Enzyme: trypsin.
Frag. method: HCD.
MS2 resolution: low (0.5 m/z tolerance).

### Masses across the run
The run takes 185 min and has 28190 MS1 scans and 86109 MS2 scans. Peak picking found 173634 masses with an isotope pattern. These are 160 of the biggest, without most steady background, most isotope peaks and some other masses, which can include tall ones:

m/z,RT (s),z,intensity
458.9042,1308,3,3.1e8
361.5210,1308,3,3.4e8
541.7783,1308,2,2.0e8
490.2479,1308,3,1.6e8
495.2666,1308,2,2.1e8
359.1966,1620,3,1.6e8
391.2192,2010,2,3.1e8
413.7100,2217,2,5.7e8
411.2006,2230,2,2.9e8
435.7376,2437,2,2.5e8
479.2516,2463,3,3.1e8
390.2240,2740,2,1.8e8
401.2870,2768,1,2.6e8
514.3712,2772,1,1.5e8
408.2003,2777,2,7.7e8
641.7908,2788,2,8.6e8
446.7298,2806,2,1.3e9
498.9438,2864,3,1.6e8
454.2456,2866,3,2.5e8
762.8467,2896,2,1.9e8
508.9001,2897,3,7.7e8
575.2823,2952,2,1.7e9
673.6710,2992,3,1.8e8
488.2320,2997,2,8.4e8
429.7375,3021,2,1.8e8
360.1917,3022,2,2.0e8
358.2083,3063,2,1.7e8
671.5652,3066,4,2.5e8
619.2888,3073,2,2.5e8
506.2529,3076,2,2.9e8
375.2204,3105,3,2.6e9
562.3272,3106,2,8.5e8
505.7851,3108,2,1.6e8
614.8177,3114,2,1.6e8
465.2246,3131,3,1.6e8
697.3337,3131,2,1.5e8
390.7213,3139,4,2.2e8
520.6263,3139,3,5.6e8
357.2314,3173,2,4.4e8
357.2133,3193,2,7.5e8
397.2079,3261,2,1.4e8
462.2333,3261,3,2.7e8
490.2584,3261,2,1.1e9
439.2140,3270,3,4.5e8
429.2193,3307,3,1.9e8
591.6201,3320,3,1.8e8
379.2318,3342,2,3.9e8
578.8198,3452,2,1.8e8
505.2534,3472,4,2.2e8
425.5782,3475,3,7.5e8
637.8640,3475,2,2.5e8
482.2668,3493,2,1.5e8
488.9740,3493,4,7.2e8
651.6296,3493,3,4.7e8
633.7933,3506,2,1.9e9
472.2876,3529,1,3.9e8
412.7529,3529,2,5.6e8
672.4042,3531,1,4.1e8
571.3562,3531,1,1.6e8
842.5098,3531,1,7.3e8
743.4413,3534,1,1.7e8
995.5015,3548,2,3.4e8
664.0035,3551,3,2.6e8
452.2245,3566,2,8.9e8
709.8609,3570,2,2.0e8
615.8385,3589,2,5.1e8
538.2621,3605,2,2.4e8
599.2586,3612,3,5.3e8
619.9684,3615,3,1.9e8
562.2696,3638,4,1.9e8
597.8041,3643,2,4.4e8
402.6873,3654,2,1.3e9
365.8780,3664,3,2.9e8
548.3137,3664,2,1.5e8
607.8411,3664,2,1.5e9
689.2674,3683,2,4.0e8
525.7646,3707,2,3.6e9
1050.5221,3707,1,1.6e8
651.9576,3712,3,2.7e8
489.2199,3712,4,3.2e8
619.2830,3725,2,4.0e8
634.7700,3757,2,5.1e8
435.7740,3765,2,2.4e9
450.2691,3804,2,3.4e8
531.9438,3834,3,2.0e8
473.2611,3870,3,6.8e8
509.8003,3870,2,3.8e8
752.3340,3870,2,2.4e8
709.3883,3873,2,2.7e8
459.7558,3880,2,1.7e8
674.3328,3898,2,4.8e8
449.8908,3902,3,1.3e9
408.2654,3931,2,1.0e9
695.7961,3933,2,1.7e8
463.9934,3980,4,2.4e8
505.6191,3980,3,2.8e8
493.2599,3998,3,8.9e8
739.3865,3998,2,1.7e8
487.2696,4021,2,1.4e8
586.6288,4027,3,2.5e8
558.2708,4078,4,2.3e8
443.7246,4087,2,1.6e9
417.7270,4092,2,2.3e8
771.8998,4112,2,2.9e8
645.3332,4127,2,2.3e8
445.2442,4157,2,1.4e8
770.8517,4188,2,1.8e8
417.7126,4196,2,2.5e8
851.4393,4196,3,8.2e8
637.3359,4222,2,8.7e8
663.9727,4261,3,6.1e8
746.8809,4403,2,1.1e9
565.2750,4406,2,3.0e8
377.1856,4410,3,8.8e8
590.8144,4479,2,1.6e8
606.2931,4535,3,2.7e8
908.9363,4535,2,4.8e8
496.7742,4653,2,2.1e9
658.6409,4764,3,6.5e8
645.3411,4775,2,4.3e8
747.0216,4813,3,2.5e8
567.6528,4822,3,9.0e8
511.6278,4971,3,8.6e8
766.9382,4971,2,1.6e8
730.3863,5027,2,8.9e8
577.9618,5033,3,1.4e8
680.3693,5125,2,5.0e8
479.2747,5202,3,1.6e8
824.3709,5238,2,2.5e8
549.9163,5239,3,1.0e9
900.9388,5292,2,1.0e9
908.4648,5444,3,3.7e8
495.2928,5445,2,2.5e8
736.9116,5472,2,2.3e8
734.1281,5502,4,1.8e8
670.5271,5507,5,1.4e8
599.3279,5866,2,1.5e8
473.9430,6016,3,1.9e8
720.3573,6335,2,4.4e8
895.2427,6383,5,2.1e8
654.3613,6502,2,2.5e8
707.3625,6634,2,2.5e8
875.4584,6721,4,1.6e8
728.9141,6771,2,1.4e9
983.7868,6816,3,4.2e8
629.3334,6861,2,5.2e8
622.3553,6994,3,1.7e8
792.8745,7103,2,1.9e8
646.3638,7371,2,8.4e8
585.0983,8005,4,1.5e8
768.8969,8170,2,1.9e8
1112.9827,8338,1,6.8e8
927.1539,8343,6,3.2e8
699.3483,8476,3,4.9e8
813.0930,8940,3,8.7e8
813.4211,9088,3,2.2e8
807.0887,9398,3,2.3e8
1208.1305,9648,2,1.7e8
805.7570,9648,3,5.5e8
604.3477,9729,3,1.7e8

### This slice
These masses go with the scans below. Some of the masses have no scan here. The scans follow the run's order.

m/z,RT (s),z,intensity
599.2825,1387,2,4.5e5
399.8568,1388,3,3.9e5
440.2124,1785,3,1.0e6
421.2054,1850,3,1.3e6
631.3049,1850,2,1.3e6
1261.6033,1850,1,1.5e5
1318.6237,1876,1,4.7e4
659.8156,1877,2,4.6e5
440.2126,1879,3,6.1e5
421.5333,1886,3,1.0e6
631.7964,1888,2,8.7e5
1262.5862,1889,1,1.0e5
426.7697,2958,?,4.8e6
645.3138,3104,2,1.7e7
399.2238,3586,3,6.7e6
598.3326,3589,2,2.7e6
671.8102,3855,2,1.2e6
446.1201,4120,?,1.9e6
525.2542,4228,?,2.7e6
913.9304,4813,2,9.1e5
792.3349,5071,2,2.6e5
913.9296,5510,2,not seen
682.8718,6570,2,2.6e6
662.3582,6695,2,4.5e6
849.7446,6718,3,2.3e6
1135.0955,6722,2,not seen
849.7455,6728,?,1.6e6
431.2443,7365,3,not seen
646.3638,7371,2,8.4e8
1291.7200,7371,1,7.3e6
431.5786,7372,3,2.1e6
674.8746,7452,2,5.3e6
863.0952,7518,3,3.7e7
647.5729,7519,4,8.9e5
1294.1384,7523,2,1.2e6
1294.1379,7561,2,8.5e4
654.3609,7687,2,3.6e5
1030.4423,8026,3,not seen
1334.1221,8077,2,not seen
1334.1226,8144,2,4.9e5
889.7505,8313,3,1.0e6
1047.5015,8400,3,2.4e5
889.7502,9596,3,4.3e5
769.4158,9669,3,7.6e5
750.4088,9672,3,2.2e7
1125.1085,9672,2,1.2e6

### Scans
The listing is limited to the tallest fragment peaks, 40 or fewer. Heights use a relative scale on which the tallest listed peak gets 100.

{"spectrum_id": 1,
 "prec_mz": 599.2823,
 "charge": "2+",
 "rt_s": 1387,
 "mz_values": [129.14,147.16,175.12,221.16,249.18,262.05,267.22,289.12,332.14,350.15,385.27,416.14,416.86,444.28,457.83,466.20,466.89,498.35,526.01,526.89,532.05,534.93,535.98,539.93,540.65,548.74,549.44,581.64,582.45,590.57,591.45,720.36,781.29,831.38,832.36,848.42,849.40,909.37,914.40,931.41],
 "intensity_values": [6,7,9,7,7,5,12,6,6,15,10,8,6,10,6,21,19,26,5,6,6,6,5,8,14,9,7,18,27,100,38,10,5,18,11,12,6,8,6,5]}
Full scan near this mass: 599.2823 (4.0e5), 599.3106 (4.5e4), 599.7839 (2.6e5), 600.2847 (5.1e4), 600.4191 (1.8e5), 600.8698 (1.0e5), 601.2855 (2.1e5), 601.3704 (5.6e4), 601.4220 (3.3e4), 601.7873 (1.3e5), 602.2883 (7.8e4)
Possible sequences:
* C[Carbamidomethyl]QKDKEFDK [confident]
Annotated peaks:
590.57	precursor-H2O 2+
909.37	y7
147.16	y1
129.14	y1-H2O
532.05	b4
289.12	b2
262.05	y2
781.29	y6

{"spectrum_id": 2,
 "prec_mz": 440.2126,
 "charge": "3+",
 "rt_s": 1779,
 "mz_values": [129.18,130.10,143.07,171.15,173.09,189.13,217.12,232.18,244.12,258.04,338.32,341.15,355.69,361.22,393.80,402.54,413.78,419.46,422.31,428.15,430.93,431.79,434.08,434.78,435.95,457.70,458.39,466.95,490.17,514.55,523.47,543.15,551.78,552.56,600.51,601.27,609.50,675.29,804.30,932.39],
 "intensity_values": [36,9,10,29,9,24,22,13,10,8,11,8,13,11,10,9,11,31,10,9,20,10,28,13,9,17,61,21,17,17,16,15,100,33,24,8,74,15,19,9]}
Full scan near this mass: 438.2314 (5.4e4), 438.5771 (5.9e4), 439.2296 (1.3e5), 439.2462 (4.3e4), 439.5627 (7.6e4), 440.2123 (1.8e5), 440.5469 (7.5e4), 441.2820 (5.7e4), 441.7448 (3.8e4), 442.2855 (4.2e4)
Possible sequences:
* TDGLQEK[Carbamidomethyl]EEGR [likely]
Annotated peaks:
551.78	y9 2+
609.50	y10 2+
189.13	a2
217.12	b2
466.95	y7 2+
804.30	y6
457.70	y7-H2O 2+
490.17	y4
523.47	y8 2+
675.29	y5
232.18	y2
361.22	y3
338.32	y5 2+
393.80	y6-H2O 2+
932.39	y7
258.04	b5 2+

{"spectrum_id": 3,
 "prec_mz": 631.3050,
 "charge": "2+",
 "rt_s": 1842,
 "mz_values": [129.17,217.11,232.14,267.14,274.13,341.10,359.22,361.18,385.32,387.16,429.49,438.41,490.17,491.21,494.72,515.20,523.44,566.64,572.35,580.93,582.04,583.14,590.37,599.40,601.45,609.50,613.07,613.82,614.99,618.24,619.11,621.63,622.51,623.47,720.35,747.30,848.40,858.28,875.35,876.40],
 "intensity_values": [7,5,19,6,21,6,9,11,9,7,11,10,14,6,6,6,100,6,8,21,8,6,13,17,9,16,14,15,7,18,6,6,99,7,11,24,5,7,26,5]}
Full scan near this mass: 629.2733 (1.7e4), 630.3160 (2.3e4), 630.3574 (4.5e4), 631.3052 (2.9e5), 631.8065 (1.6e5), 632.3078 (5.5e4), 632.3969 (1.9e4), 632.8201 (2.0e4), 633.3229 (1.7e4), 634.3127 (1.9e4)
Possible sequences:
* TDGLQEKEEGR [confident]
Annotated peaks:
523.44	y9 2+
622.51	precursor-H2O 2+
875.35	y7
747.30	y6
580.93	y10 2+
274.13	b3
232.14	y2
618.24	y5
490.17	y4
361.18	y3
438.41	y7 2+
359.22	a4
387.16	b4
858.28	y7-NH3
515.20	b5
619.11	y5 M+1
494.72	y8 2+
876.40	y7 M+1
217.11	b2

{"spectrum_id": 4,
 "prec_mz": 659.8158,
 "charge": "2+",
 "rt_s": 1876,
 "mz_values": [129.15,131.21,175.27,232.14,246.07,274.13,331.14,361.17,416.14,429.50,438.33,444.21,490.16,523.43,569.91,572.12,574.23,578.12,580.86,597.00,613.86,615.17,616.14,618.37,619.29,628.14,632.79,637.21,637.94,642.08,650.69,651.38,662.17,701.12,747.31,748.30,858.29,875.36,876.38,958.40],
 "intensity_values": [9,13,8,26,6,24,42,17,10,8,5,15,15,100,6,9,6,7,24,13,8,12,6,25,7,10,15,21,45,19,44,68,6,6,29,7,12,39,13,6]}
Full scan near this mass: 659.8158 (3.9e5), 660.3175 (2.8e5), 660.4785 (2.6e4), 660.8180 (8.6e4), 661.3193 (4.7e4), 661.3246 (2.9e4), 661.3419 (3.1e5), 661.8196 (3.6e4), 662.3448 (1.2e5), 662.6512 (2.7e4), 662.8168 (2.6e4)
Against scan 3, the neutral mass is about 57.02 Da heavier. The peaks in common include scan 3's y3, y4, y5, y6, y7, y7 2+, y9 2+ and y10 2+. Moved by the same mass: that scan's b2 to 274.13, b3 to 331.14, b4 to 444.21.
Possible sequences:
* [Carbamidomethyl]-TDGLQEKEEGR [probable]
Annotated peaks:
523.43	y9 2+
650.69	precursor-H2O 2+
331.14	b3
875.36	y7
747.31	y6
232.14	y2
618.37	y5
580.86	y10 2+
274.13	b2
361.17	y3
444.21	b4
490.16	y4
131.21	a1
876.38	y7 M+1
416.14	a4
572.12	b5 or y10-H2O 2+
175.27	y1
619.29	y5 M+1
748.30	y6 M+1
246.07	a2
958.40	b8
438.33	y7 2+

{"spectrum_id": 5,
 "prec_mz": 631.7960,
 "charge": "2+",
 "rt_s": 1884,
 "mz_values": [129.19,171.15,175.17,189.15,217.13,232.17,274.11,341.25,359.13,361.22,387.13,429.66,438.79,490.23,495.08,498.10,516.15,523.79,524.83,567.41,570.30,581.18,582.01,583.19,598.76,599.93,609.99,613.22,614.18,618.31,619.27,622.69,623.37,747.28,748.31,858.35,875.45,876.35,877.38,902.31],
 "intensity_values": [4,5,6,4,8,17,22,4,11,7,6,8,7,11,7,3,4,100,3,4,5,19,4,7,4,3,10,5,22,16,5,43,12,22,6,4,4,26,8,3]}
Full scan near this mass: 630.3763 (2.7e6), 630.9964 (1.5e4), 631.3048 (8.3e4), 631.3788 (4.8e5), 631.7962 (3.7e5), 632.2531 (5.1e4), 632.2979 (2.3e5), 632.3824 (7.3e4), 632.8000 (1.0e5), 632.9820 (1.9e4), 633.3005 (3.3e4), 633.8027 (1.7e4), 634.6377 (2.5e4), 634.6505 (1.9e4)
Against scan 3, the neutral mass is about 0.98 Da heavier. The peaks in common include scan 3's y2, y3, y4, y5, y6, y7 2+, y9 2+ and y10 2+.
Possible sequences:
* TDGLQ[Deamidated]EKEEGR [confident]
Annotated peaks:
523.79	y9 2+
622.69	precursor-H2O 2+
876.35	y7
747.28	y6
274.11	b3
581.18	y10 2+
232.17	y2
618.31	y5
359.13	a4
490.23	y4
877.38	y7 M+1
429.66	y7-H2O 2+
217.13	b2
361.22	y3
438.79	y7 2+
387.13	b4
748.31	y6 M+1
175.17	y1
619.27	y5 M+1
858.35	y7-H2O
189.15	a2
516.15	b5
902.31	b8

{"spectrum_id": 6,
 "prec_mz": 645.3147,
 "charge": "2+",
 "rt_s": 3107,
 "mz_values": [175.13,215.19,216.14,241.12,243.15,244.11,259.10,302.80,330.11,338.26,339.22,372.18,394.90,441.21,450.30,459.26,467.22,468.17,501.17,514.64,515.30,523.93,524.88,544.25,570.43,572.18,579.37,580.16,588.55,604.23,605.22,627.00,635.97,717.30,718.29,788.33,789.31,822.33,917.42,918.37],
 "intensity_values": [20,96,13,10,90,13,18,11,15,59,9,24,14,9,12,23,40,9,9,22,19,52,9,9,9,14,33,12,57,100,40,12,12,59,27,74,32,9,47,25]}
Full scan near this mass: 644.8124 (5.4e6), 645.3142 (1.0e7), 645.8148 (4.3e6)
Possible sequences:
* LEEEALHEYR via the M+1 peak [confident]
Annotated peaks:
604.23	y4
215.19	a2
243.15	b2
788.33	y6
717.30	y5
338.26	y2
588.55	y9 2+
523.93	y8 2+
917.42	y7
467.22	y3
605.22	y4 M+1
789.31	y6 M+1
718.29	y5 M+1
918.37	y7 M+1
372.18	b3
459.26	y7 2+
175.13	y1
394.90	y6 2+
572.18	b5
635.97	precursor-H2O 2+
822.33	b7
544.25	a5
468.17	y3 M+1
501.17	b4

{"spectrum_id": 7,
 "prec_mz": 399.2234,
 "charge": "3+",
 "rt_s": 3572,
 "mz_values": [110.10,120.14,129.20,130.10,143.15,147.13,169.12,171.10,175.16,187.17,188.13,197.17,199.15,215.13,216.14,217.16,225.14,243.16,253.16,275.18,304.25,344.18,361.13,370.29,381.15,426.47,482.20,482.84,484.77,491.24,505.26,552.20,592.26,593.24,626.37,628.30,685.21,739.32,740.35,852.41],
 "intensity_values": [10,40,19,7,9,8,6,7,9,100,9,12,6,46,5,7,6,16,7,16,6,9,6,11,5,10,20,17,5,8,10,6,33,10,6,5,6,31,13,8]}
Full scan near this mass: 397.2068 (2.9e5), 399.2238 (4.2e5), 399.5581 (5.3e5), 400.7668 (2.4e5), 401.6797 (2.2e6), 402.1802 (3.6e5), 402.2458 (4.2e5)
Possible sequences:
* TIELFSTEKK [confident]
Annotated peaks:
187.17	a2
215.13	b2
120.14	F immonium
592.26	y5
739.32	y6
482.20	y8-H2O 2+
275.18	y2
740.35	y6 M+1
197.17	b2-H2O
370.29	y6 2+
593.24	y5 M+1
426.47	y7 2+
505.26	y4
344.18	b3
852.41	y7
147.13	y1
491.24	y8 2+
253.16	y4 2+
361.13	y6-H2O 2+

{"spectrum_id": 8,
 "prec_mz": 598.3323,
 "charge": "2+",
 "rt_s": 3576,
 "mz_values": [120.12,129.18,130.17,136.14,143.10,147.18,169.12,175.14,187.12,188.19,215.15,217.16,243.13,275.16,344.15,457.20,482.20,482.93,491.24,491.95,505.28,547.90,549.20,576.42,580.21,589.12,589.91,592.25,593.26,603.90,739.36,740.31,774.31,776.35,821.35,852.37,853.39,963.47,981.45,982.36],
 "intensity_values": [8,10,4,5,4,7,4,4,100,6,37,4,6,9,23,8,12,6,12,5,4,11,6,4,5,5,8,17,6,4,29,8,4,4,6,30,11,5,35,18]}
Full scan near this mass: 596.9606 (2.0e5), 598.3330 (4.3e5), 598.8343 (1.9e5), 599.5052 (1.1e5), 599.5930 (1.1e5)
The same neutral mass as scan 7, at another charge and at about the same time. The peaks in common include that scan's b3, y1, y2, y4, y5, y6, y7 and y8 2+.
Possible sequences:
* TIELFSTEKK [confident]
Annotated peaks:
187.12	a2
215.15	b2
981.45	y8
852.37	y7
739.36	y6
344.15	b3
982.36	y8 M+1
592.25	y5
491.24	y8 2+
482.20	y8-H2O 2+
853.39	y7 M+1
547.90	y9 2+
129.18	y1-H2O or y2-H2O 2+
275.16	y2
457.20	b4
120.12	F immonium
740.31	y6 M+1
147.18	y1
593.26	y5 M+1
963.47	y8-H2O
505.28	y4
774.31	b7-H2O

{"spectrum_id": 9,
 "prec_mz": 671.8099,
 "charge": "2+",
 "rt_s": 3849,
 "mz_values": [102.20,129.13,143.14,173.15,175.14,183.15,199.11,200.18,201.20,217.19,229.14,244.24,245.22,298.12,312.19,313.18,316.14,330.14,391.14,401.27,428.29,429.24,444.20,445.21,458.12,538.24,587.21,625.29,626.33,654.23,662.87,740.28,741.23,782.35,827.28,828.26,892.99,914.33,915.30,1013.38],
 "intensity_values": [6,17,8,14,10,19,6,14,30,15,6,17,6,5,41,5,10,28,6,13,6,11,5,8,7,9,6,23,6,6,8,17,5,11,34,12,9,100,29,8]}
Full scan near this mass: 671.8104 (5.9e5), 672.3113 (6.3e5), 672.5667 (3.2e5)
Possible sequences:
* ISEVSSDSFTDR [confident]
Annotated peaks:
914.33	y8
312.19	b3-H2O
827.28	y7
201.20	b2
915.30	y8 M+1
330.14	b3
625.29	y5
183.15	b2-H2O
740.28	y6
173.15	a2
401.27	a4
828.26	y7 M+1
429.24	b4
175.14	y1
538.24	y4
1013.38	y9
662.87	precursor-H2O 2+
626.33	y5 M+1
391.14	y3
741.23	y6 M+1

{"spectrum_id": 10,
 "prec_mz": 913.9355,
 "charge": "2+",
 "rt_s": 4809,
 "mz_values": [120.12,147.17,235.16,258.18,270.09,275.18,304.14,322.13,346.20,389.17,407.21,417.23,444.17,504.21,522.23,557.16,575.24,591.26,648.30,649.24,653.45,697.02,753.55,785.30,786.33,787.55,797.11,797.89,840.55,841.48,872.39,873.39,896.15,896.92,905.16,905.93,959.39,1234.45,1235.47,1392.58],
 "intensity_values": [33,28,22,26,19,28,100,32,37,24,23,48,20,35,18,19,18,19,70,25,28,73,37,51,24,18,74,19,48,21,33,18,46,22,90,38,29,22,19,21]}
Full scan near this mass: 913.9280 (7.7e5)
Possible sequences:
* FSSLSASSTSSHGSSAAQK [probable]
Annotated peaks:
304.14	b3-H2O
905.16	precursor-H2O 2+
797.11	y17 2+
697.02	y15 2+
648.30	y7
785.30	y8
417.23	y4
840.55	y18 2+
346.20	y3
753.55	y16 2+
504.21	y5
872.39	y9
322.13	b3
959.39	y10
275.18	y2
653.45	y14 2+ or b14-H2O 2+
147.17	y1
258.18	y2-NH3
649.24	y7 M+1
786.33	y8 M+1
407.21	a4
235.16	b2
1234.45	y13
1392.58	y15
591.26	y6
1235.47	y13 M+1
575.24	b6-H2O
873.39	y9 M+1
522.23	b5

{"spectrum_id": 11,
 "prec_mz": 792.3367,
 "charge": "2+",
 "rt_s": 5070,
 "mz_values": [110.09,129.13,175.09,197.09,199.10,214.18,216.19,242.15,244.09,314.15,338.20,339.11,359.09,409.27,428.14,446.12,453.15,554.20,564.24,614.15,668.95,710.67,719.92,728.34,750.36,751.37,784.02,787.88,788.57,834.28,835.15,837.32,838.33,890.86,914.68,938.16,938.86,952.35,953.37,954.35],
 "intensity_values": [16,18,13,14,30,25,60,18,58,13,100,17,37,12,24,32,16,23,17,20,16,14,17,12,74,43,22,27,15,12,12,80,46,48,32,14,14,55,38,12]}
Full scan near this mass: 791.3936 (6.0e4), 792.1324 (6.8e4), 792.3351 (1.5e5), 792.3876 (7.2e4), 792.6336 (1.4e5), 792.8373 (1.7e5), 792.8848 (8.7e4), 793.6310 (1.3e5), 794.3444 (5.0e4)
Possible sequences:
* [Carbamidomethyl]-GEDSWDSPVTDYR [likely]
* GE[Carbamidomethyl]DSWDSPVTDYR [unlikely]
Too few site-determining ions to place the modification firmly.
Annotated peaks for the leading candidate:
338.20	y2
837.32	y7
750.36	y6
216.19	a2
244.09	b2
952.35	y8
838.33	y7 M+1
751.37	y6 M+1
953.37	y8 M+1
359.09	b3
446.12	b4
428.14	b4-H2O
554.20	y4
614.15	b5-H2O
453.15	y3
175.09	y1
834.28	b7

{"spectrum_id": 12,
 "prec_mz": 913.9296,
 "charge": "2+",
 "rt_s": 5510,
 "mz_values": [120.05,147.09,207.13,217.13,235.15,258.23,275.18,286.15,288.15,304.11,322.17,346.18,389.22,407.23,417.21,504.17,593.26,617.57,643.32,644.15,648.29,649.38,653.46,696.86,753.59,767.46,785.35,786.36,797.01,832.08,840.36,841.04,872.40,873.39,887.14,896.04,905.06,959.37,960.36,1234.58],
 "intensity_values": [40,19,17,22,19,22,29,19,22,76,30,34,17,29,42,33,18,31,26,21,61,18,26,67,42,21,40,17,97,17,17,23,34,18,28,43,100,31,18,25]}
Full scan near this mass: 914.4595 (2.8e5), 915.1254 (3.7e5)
Same precursor as scan 10, but 12 min later. Recurring here: that scan's y7, y8, y9, y10, y13, y15 2+, y16 2+ and y17 2+.
Possible sequences:
* FSSLSASSTSSHGSSAAQK [confident]
Annotated peaks:
905.06	precursor-H2O 2+
797.01	y17 2+
304.11	b3-H2O
696.86	y15 2+
648.29	y7
753.59	y16 2+
417.21	y4
785.35	y8
346.18	y3
872.40	y9
504.17	y5 or b5-H2O
959.37	y10
617.57	y13 2+
322.17	b3
275.18	y2
407.23	a4
653.46	y14 2+
1234.58	y13
217.13	b2-H2O
767.46	b8
147.09	y1
235.15	b2
649.38	y7 M+1
960.36	y10 M+1
873.39	y9 M+1
593.26	b6
207.13	a2
786.36	y8 M+1
840.36	y18 2+ or a9

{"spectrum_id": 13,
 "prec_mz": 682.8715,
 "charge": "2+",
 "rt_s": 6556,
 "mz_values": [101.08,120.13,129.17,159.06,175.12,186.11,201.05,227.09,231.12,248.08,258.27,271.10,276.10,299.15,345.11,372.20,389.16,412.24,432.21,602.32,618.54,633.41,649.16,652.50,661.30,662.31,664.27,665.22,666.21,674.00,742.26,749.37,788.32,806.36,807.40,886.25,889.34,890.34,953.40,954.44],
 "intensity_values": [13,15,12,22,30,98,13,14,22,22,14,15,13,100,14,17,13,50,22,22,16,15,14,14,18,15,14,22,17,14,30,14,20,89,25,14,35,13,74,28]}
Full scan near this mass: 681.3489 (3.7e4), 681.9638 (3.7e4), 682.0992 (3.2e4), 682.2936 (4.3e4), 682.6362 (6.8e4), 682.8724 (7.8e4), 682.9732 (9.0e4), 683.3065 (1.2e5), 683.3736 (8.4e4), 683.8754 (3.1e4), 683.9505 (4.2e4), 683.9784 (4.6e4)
Possible sequences:
* [Carbamidomethyl]-AGLLFGM[Oxidation]GLSGIR [probable]
Annotated peaks:
299.15	b3
186.11	b2
806.36	y8
953.40	y9
412.24	b4
175.12	y1
954.44	y9 M+1
807.40	y8 M+1
602.32	y6
432.21	y4
271.10	a3 or y2-NH3
120.13	F immonium
345.11	y3
674.00	precursor-H2O 2+
749.37	y7
101.08	a1
129.17	b1

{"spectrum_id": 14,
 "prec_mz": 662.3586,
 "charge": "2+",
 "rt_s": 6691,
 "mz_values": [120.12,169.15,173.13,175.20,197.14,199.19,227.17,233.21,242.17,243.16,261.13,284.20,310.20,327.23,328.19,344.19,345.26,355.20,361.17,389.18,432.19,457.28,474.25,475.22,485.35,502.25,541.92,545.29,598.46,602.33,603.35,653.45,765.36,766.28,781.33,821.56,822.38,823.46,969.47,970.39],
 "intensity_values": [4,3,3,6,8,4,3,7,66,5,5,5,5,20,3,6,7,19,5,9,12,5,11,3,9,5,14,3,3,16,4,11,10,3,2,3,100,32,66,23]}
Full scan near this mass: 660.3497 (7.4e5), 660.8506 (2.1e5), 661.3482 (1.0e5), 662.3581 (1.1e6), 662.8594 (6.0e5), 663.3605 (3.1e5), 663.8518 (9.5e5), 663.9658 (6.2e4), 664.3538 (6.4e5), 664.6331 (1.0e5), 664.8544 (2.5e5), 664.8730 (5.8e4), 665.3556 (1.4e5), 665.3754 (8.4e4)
Compared with scan 13, the neutral mass is about 41.03 Da lighter. The peaks in common include that scan's y1, y3, y4 and y6. Shifted by that mass: that scan's y8 to 765.36 (y7 here).
Possible sequences:
* AGLLFGM[Dioxidation]GLSGIR [probable]
Annotated peaks:
822.38	y8
242.17	b3
969.47	y9
823.46	y8 M+1
970.39	y9 M+1
327.23	a4 or y3-H2O
355.20	b4
602.33	y6
541.92	y10 2+
432.19	y4
474.25	a5
653.45	precursor-H2O 2+
765.36	y7
485.35	y9 2+
345.26	y3
175.20	y1
502.25	b5
603.35	y6 M+1
120.12	F immonium
766.28	y7 M+1
598.46	y11 2+
545.29	y5

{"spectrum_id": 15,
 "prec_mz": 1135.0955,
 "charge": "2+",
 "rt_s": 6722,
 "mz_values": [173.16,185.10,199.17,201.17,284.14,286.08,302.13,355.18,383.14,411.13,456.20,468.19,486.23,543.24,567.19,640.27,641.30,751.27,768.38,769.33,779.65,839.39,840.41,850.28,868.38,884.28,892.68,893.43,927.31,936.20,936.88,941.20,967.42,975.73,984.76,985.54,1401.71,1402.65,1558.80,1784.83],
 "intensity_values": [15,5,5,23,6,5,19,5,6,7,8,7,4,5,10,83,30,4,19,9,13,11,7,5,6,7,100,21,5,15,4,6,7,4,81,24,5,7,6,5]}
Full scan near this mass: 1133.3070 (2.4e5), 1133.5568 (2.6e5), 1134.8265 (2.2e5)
Possible sequences:
* TVTPSPEGVFSSLQAKPSPSPR [confident]
Annotated peaks:
892.68	y17 2+
640.27	y6
984.76	y19 2+
641.30	y6 M+1
201.17	b2
302.13	b3
768.38	y7
936.20	y18 2+
173.16	a2
779.65	y15 2+
839.39	y8
769.33	b8
456.20	y4
967.42	y9
1402.65	a14
468.19	b5-H2O
868.38	b9
284.14	b3-H2O
1401.71	y13
850.28	b9-H2O
543.24	y5
486.23	b5

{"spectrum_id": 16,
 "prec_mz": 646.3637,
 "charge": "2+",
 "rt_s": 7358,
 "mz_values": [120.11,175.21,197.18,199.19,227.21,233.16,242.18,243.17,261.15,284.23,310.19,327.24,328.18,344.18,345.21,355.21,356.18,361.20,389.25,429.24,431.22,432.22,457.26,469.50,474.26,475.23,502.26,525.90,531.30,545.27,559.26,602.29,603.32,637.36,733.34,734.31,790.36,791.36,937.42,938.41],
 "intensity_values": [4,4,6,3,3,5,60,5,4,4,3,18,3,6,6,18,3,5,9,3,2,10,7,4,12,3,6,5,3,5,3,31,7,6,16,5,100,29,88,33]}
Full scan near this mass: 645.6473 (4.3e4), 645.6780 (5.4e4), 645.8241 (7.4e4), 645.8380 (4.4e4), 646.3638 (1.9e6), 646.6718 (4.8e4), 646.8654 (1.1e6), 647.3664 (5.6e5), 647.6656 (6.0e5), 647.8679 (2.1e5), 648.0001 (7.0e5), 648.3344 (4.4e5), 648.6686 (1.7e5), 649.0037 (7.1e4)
Compared with scan 14, this peptide measures about 31.99 Da lighter. Recurring here: that scan's b3, b4, b5, y1, y3, y4, y5 and y6. Shifted by that mass, divided by the ion's charge: that scan's y7 to 733.34, y8 to 790.36, y9 to 937.42, y10 2+ to 525.90.
Possible sequences:
* AGLLFGMGLSGIR [confident]
Annotated peaks:
790.36	y8
937.42	y9
242.18	b3
938.41	y9 M+1
602.29	y6
791.36	y8 M+1
355.21	b4
327.24	a4 or y3-H2O
733.34	y7
474.26	a5
432.22	y4
603.32	y6 M+1
637.36	precursor-H2O 2+
502.26	b5
345.21	y3
734.31	y7 M+1
545.27	y5
525.90	y10 2+
120.11	F immonium
175.21	y1
531.30	a6
559.26	b6
356.18	b4 M+1

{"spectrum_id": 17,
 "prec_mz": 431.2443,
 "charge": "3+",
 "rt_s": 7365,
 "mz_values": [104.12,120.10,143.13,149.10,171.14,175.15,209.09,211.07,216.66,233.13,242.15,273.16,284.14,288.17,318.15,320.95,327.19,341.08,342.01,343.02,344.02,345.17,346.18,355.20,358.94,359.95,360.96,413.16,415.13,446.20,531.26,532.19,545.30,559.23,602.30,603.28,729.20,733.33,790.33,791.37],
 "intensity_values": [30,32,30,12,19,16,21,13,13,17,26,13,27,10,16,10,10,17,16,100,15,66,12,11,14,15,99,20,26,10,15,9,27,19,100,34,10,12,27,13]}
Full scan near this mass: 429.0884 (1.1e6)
Same neutral mass as scan 16, in a different charge state and at about the same time. The peaks in common include that scan's b3, b4, y1, y3, y5, y6, y7 and y8.
Possible sequences:
* AGLLFGMGLSGIR [confident]
Annotated peaks:
602.30	y6
345.17	y3
603.28	y6 M+1
120.10	F immonium
104.12	M immonium
790.33	y8
545.30	y5
415.13	y4-NH3
242.15	b3
559.23	b6 or b12 2+
175.15	y1
216.66	y4 2+
791.37	y8 M+1
273.16	y5 2+
733.33	y7
355.20	b4
327.19	y3-H2O or a4
288.17	y2

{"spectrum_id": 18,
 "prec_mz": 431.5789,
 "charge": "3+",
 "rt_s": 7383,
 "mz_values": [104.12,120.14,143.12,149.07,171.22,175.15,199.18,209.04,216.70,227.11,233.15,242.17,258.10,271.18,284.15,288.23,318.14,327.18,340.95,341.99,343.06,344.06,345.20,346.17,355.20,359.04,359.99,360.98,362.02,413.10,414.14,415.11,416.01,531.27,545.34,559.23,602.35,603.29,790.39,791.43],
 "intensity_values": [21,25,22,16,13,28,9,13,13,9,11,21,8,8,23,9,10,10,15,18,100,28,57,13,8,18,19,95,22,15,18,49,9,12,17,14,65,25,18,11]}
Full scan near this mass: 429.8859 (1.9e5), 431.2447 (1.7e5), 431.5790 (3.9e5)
Possible sequences:
* AGLLFGMGLSGIR via the M+1 peak [confident]
Annotated peaks:
602.35	y6
345.20	y3
175.15	y1
120.14	F immonium
603.29	y6 M+1
104.12	M immonium
242.17	b3
790.39	y8
545.34	y5
559.23	b6 or b12 2+
216.70	y4 2+
791.43	y8 M+1
327.18	y3-H2O or a4
288.23	y2
355.20	b4

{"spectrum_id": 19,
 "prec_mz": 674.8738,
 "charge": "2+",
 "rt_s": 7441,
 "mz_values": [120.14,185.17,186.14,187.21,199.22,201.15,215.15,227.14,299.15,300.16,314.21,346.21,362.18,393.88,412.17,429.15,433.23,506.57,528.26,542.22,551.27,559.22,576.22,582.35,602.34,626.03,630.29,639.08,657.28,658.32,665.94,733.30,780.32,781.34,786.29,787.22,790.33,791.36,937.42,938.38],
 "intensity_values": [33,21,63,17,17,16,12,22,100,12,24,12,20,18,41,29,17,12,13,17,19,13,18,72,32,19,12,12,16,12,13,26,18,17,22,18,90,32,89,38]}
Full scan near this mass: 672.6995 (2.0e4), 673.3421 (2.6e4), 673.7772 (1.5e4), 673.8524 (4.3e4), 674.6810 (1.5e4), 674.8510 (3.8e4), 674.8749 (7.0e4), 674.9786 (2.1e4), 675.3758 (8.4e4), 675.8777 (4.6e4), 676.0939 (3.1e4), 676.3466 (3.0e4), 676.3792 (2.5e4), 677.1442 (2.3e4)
Relative to scan 16, the neutral mass is about 57.02 Da heavier. Shared peaks include that scan's y6, y7, y8 and y9. Shifted by that mass: that scan's b3 to 299.15, b4 to 412.17, b5 to 559.22.
Possible sequences:
* [Carbamidomethyl]-AGLLFGMGLSGIR [likely]
Annotated peaks:
299.15	b3
790.33	y8
937.42	y9
582.35	y11 2+
186.14	b2
412.17	b4
938.38	y9 M+1
120.14	F immonium
791.36	y8 M+1
602.34	y6
733.30	y7
786.29	b8-H2O
528.26	y5-NH3
559.22	b5
665.94	precursor-H2O 2+

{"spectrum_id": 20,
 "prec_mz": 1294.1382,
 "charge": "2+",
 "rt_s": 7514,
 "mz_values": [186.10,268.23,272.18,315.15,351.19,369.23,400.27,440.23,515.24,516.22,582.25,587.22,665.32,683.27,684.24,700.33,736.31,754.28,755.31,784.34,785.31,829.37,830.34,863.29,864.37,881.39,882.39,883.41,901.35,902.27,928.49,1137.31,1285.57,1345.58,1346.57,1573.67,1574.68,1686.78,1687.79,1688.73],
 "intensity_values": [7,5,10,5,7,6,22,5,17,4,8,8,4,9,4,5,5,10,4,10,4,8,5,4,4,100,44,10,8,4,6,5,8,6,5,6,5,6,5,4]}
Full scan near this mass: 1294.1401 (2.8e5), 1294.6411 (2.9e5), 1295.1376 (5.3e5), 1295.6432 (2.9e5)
Possible sequences:
* GQEPGLTAFLEVSFTEPPGDDKPR [confident]
Annotated peaks:
881.39	y8
882.39	y8 M+1
400.27	y3
515.24	y4
754.28	b8
272.18	y2
784.34	y7
683.27	b7
901.35	b9
582.25	b6
186.10	b2
1345.58	y12
1686.78	y15
1573.67	y14
1574.68	y14 M+1
1346.57	y12 M+1
315.15	b3
1687.79	y15 M+1
1137.31	y21 2+
736.31	b8-H2O
785.31	y7 M+1
755.31	b8 M+1
864.37	y8-NH3
665.32	b7-H2O
516.22	y4 M+1
902.27	b9 M+1
863.29	y8-H2O
684.24	b7 M+1

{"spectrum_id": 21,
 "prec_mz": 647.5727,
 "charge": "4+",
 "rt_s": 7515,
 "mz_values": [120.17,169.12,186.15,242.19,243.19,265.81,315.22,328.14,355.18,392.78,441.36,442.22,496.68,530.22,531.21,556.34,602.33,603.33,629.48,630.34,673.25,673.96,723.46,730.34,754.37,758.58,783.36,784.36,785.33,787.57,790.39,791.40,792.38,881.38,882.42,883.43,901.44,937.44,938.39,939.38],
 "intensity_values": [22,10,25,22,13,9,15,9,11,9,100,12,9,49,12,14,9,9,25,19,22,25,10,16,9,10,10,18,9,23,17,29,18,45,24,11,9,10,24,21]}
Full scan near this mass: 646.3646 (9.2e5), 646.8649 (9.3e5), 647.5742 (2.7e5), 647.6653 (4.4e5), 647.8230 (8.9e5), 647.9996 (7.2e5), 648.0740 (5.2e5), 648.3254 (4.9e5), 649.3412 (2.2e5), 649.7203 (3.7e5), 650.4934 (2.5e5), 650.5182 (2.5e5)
The same neutral mass as scan 20, at another charge and at about the same time. Shared peaks include that scan's b2, b3, b8, b9, y7 and y8.
Possible sequences:
* GQEPGLTAFLEVSFTEPPGDDKPR [probable]
Annotated peaks:
441.36	y8 2+
881.38	y8
186.15	b2
882.42	y8 M+1
787.57	y14 2+
673.25	y12 2+
120.17	F immonium
784.36	y7
315.22	b3
556.34	y10 2+
169.12	b2-NH3
758.58	y21 3+
754.37	b8
392.78	y7 2+
785.33	y7 M+1
901.44	b9

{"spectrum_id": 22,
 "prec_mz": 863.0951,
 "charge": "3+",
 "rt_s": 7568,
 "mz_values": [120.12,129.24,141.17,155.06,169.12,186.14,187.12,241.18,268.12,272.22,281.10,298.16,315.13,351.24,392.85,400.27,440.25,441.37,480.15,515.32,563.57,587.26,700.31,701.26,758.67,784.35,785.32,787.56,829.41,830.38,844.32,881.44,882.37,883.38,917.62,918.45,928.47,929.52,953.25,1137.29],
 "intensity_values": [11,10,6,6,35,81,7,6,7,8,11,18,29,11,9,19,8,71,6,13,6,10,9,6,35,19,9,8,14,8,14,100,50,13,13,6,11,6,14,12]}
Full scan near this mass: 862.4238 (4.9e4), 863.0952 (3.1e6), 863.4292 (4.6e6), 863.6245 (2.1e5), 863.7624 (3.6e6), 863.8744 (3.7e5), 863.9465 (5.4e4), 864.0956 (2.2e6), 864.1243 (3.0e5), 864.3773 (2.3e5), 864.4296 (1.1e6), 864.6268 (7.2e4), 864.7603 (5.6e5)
Same neutral mass as scan 20, at another charge. The peaks in common include scan 20's b2, b3, y2, y3, y4, y7, y8 and y21 2+.
Possible sequences:
* GQEPGLTAFLEVSFTEPPGDDKPR [probable]
Annotated peaks:
881.44	y8
186.14	b2
441.37	y8 2+
882.37	y8 M+1
169.12	b2-NH3
758.67	y21 3+
315.13	b3
784.35	y7
400.27	y3
298.16	b3-NH3
953.25	y17 2+
844.32	y23 3+ or y15 2+
917.62	y16 2+
515.32	y4
1137.29	y21 2+
120.12	F immonium
785.32	y7 M+1
392.85	y7 2+
787.56	y14 2+
272.22	y2

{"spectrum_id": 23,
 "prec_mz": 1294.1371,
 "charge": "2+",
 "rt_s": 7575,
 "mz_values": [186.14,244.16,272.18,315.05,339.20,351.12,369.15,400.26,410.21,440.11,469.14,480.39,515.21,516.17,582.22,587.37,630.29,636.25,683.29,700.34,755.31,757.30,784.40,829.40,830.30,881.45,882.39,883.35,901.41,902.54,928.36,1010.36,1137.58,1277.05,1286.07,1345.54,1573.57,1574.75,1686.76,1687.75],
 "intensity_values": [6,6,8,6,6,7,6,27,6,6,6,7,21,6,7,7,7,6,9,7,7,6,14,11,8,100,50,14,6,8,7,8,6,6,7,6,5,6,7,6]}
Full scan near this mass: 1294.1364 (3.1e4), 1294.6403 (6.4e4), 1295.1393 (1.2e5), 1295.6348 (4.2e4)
Same neutral mass as scan 21, at another charge. Shared peaks include that scan's b2, b3, b9, y7 and y8.
Possible sequences:
* GQEPGLTAFLEVSFTEPPGDDKPR [confident]
Annotated peaks:
881.45	y8
882.39	y8 M+1
400.26	y3
515.21	y4
784.40	y7
683.29	b7
272.18	y2
1010.36	y9
630.29	y5
1686.76	y15
582.22	b6
1345.54	y12
1687.75	y15 M+1
901.41	b9
186.14	b2
1137.58	y21 2+
516.17	y4 M+1
469.14	b5
315.05	b3
1574.75	y14 M+1
1573.57	y14

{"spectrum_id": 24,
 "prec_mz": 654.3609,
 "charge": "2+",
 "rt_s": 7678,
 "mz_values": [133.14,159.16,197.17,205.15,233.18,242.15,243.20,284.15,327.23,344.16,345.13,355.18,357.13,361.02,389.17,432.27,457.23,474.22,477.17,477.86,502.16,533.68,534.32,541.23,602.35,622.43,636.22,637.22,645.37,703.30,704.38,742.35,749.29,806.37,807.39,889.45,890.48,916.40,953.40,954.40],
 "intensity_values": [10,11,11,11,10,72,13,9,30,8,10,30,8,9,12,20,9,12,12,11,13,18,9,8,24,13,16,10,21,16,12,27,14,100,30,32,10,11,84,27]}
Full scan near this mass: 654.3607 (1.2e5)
Against scan 13, the neutral mass is about 57.02 Da lighter. Shared peaks include that scan's y3, y4, y6, y7, y8 and y9. Moved by the same mass: scan 13's b3 to 242.15, b4 to 355.18.
Possible sequences:
* AGLLFGM[Oxidation]GLSGIR [confident]
Annotated peaks:
806.37	y8
953.40	y9
242.15	b3
807.39	y8 M+1
355.18	b4
327.23	a4 or y3-H2O
954.40	y9 M+1
602.35	y6
645.37	precursor-H2O 2+
432.27	y4
533.68	y10 2+
749.29	y7
502.16	b5
474.22	a5
477.17	y9 2+
345.13	y3
541.23	b6-H2O

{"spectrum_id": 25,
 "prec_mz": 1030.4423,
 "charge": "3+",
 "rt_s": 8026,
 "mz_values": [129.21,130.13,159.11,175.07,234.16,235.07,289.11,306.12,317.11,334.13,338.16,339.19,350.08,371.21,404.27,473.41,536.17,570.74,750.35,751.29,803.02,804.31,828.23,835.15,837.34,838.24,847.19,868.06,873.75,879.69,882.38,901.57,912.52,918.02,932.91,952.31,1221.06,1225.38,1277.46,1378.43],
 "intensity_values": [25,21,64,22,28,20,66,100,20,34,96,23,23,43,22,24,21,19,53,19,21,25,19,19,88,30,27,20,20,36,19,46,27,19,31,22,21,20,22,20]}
Possible sequences:
* WFSDLSDSSFDFKGEDSWDSPVTDYR via the M+1 peak [probable]
Annotated peaks:
306.12	a2
338.16	y2
837.34	y7
159.11	W immonium
750.35	y6
901.57	y15 2+
334.13	b2
838.24	y7 M+1
1277.46	y22 2+
952.31	y8
175.07	y1
536.17	b4
1225.38	y10
1378.43	y24 2+
317.11	b2-NH3
828.23	y14 2+
751.29	y6 M+1

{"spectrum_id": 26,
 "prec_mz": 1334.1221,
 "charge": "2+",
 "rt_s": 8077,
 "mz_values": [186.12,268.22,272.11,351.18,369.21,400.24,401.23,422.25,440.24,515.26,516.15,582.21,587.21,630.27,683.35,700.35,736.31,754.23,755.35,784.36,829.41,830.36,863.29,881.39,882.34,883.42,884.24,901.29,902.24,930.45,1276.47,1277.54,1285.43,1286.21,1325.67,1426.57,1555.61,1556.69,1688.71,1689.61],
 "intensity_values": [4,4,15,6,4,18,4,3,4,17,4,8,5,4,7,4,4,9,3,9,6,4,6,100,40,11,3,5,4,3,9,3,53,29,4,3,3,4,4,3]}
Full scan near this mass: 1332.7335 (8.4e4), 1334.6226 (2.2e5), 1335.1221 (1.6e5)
Against scan 22, this peptide measures about 79.97 Da heavier. The peaks in common include scan 22's b2, y2, y3, y4, y7 and y8.
Possible sequences:
* GQEPGLTAFLEVS[Phospho]FTEPPGDDKPR [likely]
* GQEPGLTAFLEVSFT[Phospho]EPPGDDKPR [unlikely]
Too few site-determining ions to place the modification firmly.
Annotated peaks for the leading candidate:
881.39	y8
1285.43	precursor-H3PO4 2+
882.34	y8 M+1
400.24	y3
515.26	y4
272.11	y2
754.23	b8
784.36	y7
582.21	b6
683.35	b7
901.29	b9
186.12	b2
1688.71	b16-H3PO4
1556.69	b14
516.15	y4 M+1
630.27	y5
736.31	b8-H2O
401.23	y3 M+1
1426.57	y13-H3PO4
1689.61	b16-H3PO4 M+1
1555.61	y14-H3PO4
755.35	b8 M+1

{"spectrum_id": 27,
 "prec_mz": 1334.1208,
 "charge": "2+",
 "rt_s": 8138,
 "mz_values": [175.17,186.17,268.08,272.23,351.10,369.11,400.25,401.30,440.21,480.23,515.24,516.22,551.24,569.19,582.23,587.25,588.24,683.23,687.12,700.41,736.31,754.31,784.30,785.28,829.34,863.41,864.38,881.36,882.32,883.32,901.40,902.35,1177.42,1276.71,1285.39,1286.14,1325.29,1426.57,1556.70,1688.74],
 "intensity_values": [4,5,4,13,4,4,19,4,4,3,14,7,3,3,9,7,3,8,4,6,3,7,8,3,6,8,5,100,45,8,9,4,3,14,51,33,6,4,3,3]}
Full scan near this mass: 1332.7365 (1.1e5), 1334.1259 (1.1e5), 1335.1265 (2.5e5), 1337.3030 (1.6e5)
Relative to scan 22, the neutral mass is about 79.96 Da heavier. The peaks in common include that scan's b2, y2, y3, y4, y7 and y8.
Possible sequences:
* GQEPGLTAFLEVS[Phospho]FTEPPGDDKPR [probable]
* GQEPGLTAFLEVSFT[Phospho]EPPGDDKPR [unlikely]
Too few site-determining ions to place the modification firmly.
Annotated peaks for the leading candidate:
881.36	y8
1285.39	precursor-H3PO4 2+
882.32	y8 M+1
400.25	y3
515.24	y4
272.23	y2
582.23	b6
901.40	b9
683.23	b7
784.30	y7
863.41	y8-H2O
754.31	b8
516.22	y4 M+1
1325.29	precursor-H2O 2+
186.17	b2
401.30	y3 M+1
1426.57	y13-H3PO4
175.17	y1
902.35	b9 M+1
1688.74	b16-H3PO4
736.31	b8-H2O
1556.70	b14
785.28	y7 M+1

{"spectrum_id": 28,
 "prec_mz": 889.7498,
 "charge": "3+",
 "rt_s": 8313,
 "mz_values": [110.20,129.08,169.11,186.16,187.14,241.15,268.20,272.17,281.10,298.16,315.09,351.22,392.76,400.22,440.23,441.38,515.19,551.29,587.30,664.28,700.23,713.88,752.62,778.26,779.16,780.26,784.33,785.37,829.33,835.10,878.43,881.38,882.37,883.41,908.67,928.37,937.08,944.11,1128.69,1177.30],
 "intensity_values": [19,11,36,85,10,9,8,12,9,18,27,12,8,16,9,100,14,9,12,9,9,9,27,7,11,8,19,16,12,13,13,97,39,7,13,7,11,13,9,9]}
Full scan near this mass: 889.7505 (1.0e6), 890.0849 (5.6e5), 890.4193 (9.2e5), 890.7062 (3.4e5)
The same neutral mass as scan 27, in a different charge state, but 3 min later. Shared peaks include scan 27's b2, y2, y3, y4, y7 and y8.
Possible sequences:
* GQEPGLTAFLEVS[Phospho]FTEPPGDDKPR [likely]
* GQEPGLTAFLEVSFT[Phospho]EPPGDDKPR [unlikely]
Too few site-determining ions to place the modification firmly.
Annotated peaks for the leading candidate:
441.38	y8 2+
881.38	y8
186.16	b2
882.37	y8 M+1
169.11	b2-NH3
315.09	b3
752.62	y20 3+ or y21-H3PO4 3+
784.33	y7
298.16	b3-NH3
400.22	y3
515.19	y4
908.67	y16-H3PO4 2+
944.11	y17-H3PO4 2+
835.10	y15-H3PO4 2+
829.33	b15 2+
272.17	y2
779.16	b14 2+ or y21-H2O 3+
1128.69	y20 2+
664.28	y12-H3PO4 2+
1177.30	y21 2+
392.76	y7 2+
778.26	y14-H3PO4 2+

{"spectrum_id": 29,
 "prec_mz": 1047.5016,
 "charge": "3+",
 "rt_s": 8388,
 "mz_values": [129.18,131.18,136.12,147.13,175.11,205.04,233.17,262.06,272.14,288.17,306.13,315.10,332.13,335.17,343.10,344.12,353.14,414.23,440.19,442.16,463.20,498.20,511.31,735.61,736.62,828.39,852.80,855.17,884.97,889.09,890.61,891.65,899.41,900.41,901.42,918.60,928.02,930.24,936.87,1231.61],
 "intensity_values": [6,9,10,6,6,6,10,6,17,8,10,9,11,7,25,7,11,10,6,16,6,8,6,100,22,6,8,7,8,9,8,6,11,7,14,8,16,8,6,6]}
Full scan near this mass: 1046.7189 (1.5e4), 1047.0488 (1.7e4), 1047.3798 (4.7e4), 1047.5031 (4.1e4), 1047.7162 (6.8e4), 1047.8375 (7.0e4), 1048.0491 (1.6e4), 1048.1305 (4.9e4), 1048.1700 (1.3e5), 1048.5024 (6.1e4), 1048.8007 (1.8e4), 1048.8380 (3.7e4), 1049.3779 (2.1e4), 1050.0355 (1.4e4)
Possible sequences:
* GVDAVPAAISTSEAAPYAPPSGLESFFSNC[Carbamidomethyl]K [probable]
Annotated peaks:
735.61	y13 2+
343.10	b4
272.14	b3
442.16	b5
414.23	a5
136.12	Y immonium
889.09	y7
315.10	a4
884.97	b19 2+
852.80	y15 2+
147.13	y1
511.31	a6
936.87	y17 2+

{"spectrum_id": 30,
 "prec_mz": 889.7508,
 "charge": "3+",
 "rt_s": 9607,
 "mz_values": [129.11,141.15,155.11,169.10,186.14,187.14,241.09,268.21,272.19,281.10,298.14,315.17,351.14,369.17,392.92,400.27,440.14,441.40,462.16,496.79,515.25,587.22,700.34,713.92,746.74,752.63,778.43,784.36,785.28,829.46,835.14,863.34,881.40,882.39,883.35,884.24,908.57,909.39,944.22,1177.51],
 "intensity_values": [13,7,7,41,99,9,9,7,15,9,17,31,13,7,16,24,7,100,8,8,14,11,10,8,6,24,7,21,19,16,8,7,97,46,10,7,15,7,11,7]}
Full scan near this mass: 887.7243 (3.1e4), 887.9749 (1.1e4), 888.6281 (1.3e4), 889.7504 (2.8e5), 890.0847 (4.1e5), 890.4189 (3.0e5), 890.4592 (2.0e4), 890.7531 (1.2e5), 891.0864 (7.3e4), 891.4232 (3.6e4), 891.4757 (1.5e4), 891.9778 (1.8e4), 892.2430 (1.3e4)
Same neutral mass as scan 27, in a different charge state, but 24 min later. The peaks in common include scan 27's b2, y2, y3, y4, y7 and y8.
Possible sequences:
* GQEPGLTAFLEVS[Phospho]FTEPPGDDKPR [possible]
* GQEPGLTAFLEVSFT[Phospho]EPPGDDKPR [possible]
Too few site-determining ions to place the modification firmly.
Annotated peaks for the leading candidate:
441.40	y8 2+
186.14	b2
881.40	y8
882.39	y8 M+1
169.10	b2-NH3
315.17	b3
752.63	y21-H3PO4 3+ or y20 3+
400.27	y3
784.36	y7
298.14	b3-NH3
829.46	b15 2+
392.92	y7 2+
272.19	y2
908.57	y16-H3PO4 2+
515.25	y4
944.22	y17-H3PO4 2+
835.14	y15-H3PO4 2+
496.79	y9-H2O 2+
778.43	y14-H3PO4 2+
863.34	y8-H2O
1177.51	y21 2+

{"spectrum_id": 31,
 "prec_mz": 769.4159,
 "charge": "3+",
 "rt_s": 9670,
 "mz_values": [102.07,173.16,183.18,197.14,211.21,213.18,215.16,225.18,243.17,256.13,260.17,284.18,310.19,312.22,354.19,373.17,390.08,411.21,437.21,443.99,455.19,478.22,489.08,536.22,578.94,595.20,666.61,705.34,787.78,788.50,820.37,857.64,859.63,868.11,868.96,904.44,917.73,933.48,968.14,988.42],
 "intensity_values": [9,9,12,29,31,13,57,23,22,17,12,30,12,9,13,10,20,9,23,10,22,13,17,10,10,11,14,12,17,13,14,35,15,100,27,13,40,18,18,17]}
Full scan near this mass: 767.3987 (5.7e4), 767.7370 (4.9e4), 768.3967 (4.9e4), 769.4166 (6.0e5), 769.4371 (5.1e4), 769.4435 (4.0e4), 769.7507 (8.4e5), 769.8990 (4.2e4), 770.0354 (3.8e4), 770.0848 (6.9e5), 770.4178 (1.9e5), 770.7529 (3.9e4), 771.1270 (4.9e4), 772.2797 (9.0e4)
Possible sequences:
* ELETVC[Carbamidomethyl]NDVLSLLDK[Carbamidomethyl]FLIK [likely]
Annotated peaks:
868.11	y14 2+
215.16	a2
917.73	y15 2+
225.18	b2-H2O
243.17	b2 or y2-NH3
455.19	b4-H2O
933.48	y7
968.14	y16 2+
787.78	y13 2+
820.37	y6
354.19	b3-H2O
705.34	y5
260.17	y2
373.17	y3
102.07	a1

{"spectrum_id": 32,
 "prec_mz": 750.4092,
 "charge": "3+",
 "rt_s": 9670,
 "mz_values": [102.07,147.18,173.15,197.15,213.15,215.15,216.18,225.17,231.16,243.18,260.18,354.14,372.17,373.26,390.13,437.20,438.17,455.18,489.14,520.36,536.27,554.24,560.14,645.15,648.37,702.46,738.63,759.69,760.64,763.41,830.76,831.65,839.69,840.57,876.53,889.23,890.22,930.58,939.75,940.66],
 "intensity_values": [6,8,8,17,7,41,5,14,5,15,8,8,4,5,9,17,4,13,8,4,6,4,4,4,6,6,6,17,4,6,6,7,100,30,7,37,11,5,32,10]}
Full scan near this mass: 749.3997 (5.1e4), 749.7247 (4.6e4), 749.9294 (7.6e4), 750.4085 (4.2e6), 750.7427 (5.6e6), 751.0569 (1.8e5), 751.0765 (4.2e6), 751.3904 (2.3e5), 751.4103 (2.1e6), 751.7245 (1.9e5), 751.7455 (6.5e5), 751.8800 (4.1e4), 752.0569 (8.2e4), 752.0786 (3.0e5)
Possible sequences:
* ELETVC[Carbamidomethyl]NDVLSLLDKFLIK [confident]
Annotated peaks:
839.69	y14 2+
215.15	a2
889.23	y15 2+
939.75	y16 2+
759.69	y13 2+
243.18	b2 or y2-NH3
225.17	b2-H2O
455.18	b4-H2O
260.18	y2
147.18	y1
354.14	b3-H2O
876.53	y7
102.07	a1
648.37	y5
702.46	y12 2+
763.41	y6
373.26	y3
645.15	y11 2+
372.17	b3
520.36	y4
560.14	y14 3+

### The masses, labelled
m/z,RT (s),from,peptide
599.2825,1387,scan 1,C[Carbamidomethyl]QKDKEFDK
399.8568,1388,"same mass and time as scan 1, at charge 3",C[Carbamidomethyl]QKDKEFDK
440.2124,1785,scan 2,TDGLQEK[Carbamidomethyl]EEGR (uncertain)
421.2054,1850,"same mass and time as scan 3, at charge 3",TDGLQEKEEGR
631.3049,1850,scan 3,TDGLQEKEEGR
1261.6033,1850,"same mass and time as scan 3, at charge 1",TDGLQEKEEGR
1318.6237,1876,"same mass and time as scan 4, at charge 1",[Carbamidomethyl]-TDGLQEKEEGR
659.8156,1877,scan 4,[Carbamidomethyl]-TDGLQEKEEGR
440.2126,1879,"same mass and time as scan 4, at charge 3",[Carbamidomethyl]-TDGLQEKEEGR
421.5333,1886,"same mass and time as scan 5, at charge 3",TDGLQ[Deamidated]EKEEGR
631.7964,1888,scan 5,TDGLQ[Deamidated]EKEEGR
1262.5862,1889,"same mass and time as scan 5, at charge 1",TDGLQ[Deamidated]EKEEGR
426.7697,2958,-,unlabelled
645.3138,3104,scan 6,LEEEALHEYR via the M+1 peak
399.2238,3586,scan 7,TIELFSTEKK
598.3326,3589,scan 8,TIELFSTEKK
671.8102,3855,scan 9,ISEVSSDSFTDR
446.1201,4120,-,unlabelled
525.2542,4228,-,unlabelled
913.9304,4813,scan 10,FSSLSASSTSSHGSSAAQK
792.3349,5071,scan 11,[Carbamidomethyl]-GEDSWDSPVTDYR (uncertain)
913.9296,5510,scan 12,FSSLSASSTSSHGSSAAQK
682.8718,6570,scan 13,[Carbamidomethyl]-AGLLFGM[Oxidation]GLSGIR
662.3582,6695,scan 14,AGLLFGM[Dioxidation]GLSGIR
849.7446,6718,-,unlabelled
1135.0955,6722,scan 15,TVTPSPEGVFSSLQAKPSPSPR
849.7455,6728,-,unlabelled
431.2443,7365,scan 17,AGLLFGMGLSGIR
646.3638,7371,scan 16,AGLLFGMGLSGIR
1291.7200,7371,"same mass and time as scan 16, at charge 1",AGLLFGMGLSGIR
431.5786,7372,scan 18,AGLLFGMGLSGIR via the M+1 peak
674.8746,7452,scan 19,[Carbamidomethyl]-AGLLFGMGLSGIR (uncertain)
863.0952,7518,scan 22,GQEPGLTAFLEVSFTEPPGDDKPR
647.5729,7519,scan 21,GQEPGLTAFLEVSFTEPPGDDKPR
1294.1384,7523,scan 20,GQEPGLTAFLEVSFTEPPGDDKPR
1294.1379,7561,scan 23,GQEPGLTAFLEVSFTEPPGDDKPR
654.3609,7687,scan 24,AGLLFGM[Oxidation]GLSGIR
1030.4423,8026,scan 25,WFSDLSDSSFDFKGEDSWDSPVTDYR via the M+1 peak
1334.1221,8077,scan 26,GQEPGLTAFLEVS[Phospho]FTEPPGDDKPR (site uncertain)
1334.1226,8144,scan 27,GQEPGLTAFLEVS[Phospho]FTEPPGDDKPR (site uncertain)
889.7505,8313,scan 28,GQEPGLTAFLEVS[Phospho]FTEPPGDDKPR (site uncertain)
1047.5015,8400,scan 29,GVDAVPAAISTSEAAPYAPPSGLESFFSNC[Carbamidomethyl]K
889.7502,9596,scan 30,GQEPGLTAFLEVS[Phospho]FTEPPGDDKPR (site uncertain)
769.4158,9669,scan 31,ELETVC[Carbamidomethyl]NDVLSLLDK[Carbamidomethyl]FLIK (uncertain)
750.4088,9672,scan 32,ELETVC[Carbamidomethyl]NDVLSLLDKFLIK
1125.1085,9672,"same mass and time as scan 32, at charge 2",ELETVC[Carbamidomethyl]NDVLSLLDKFLIK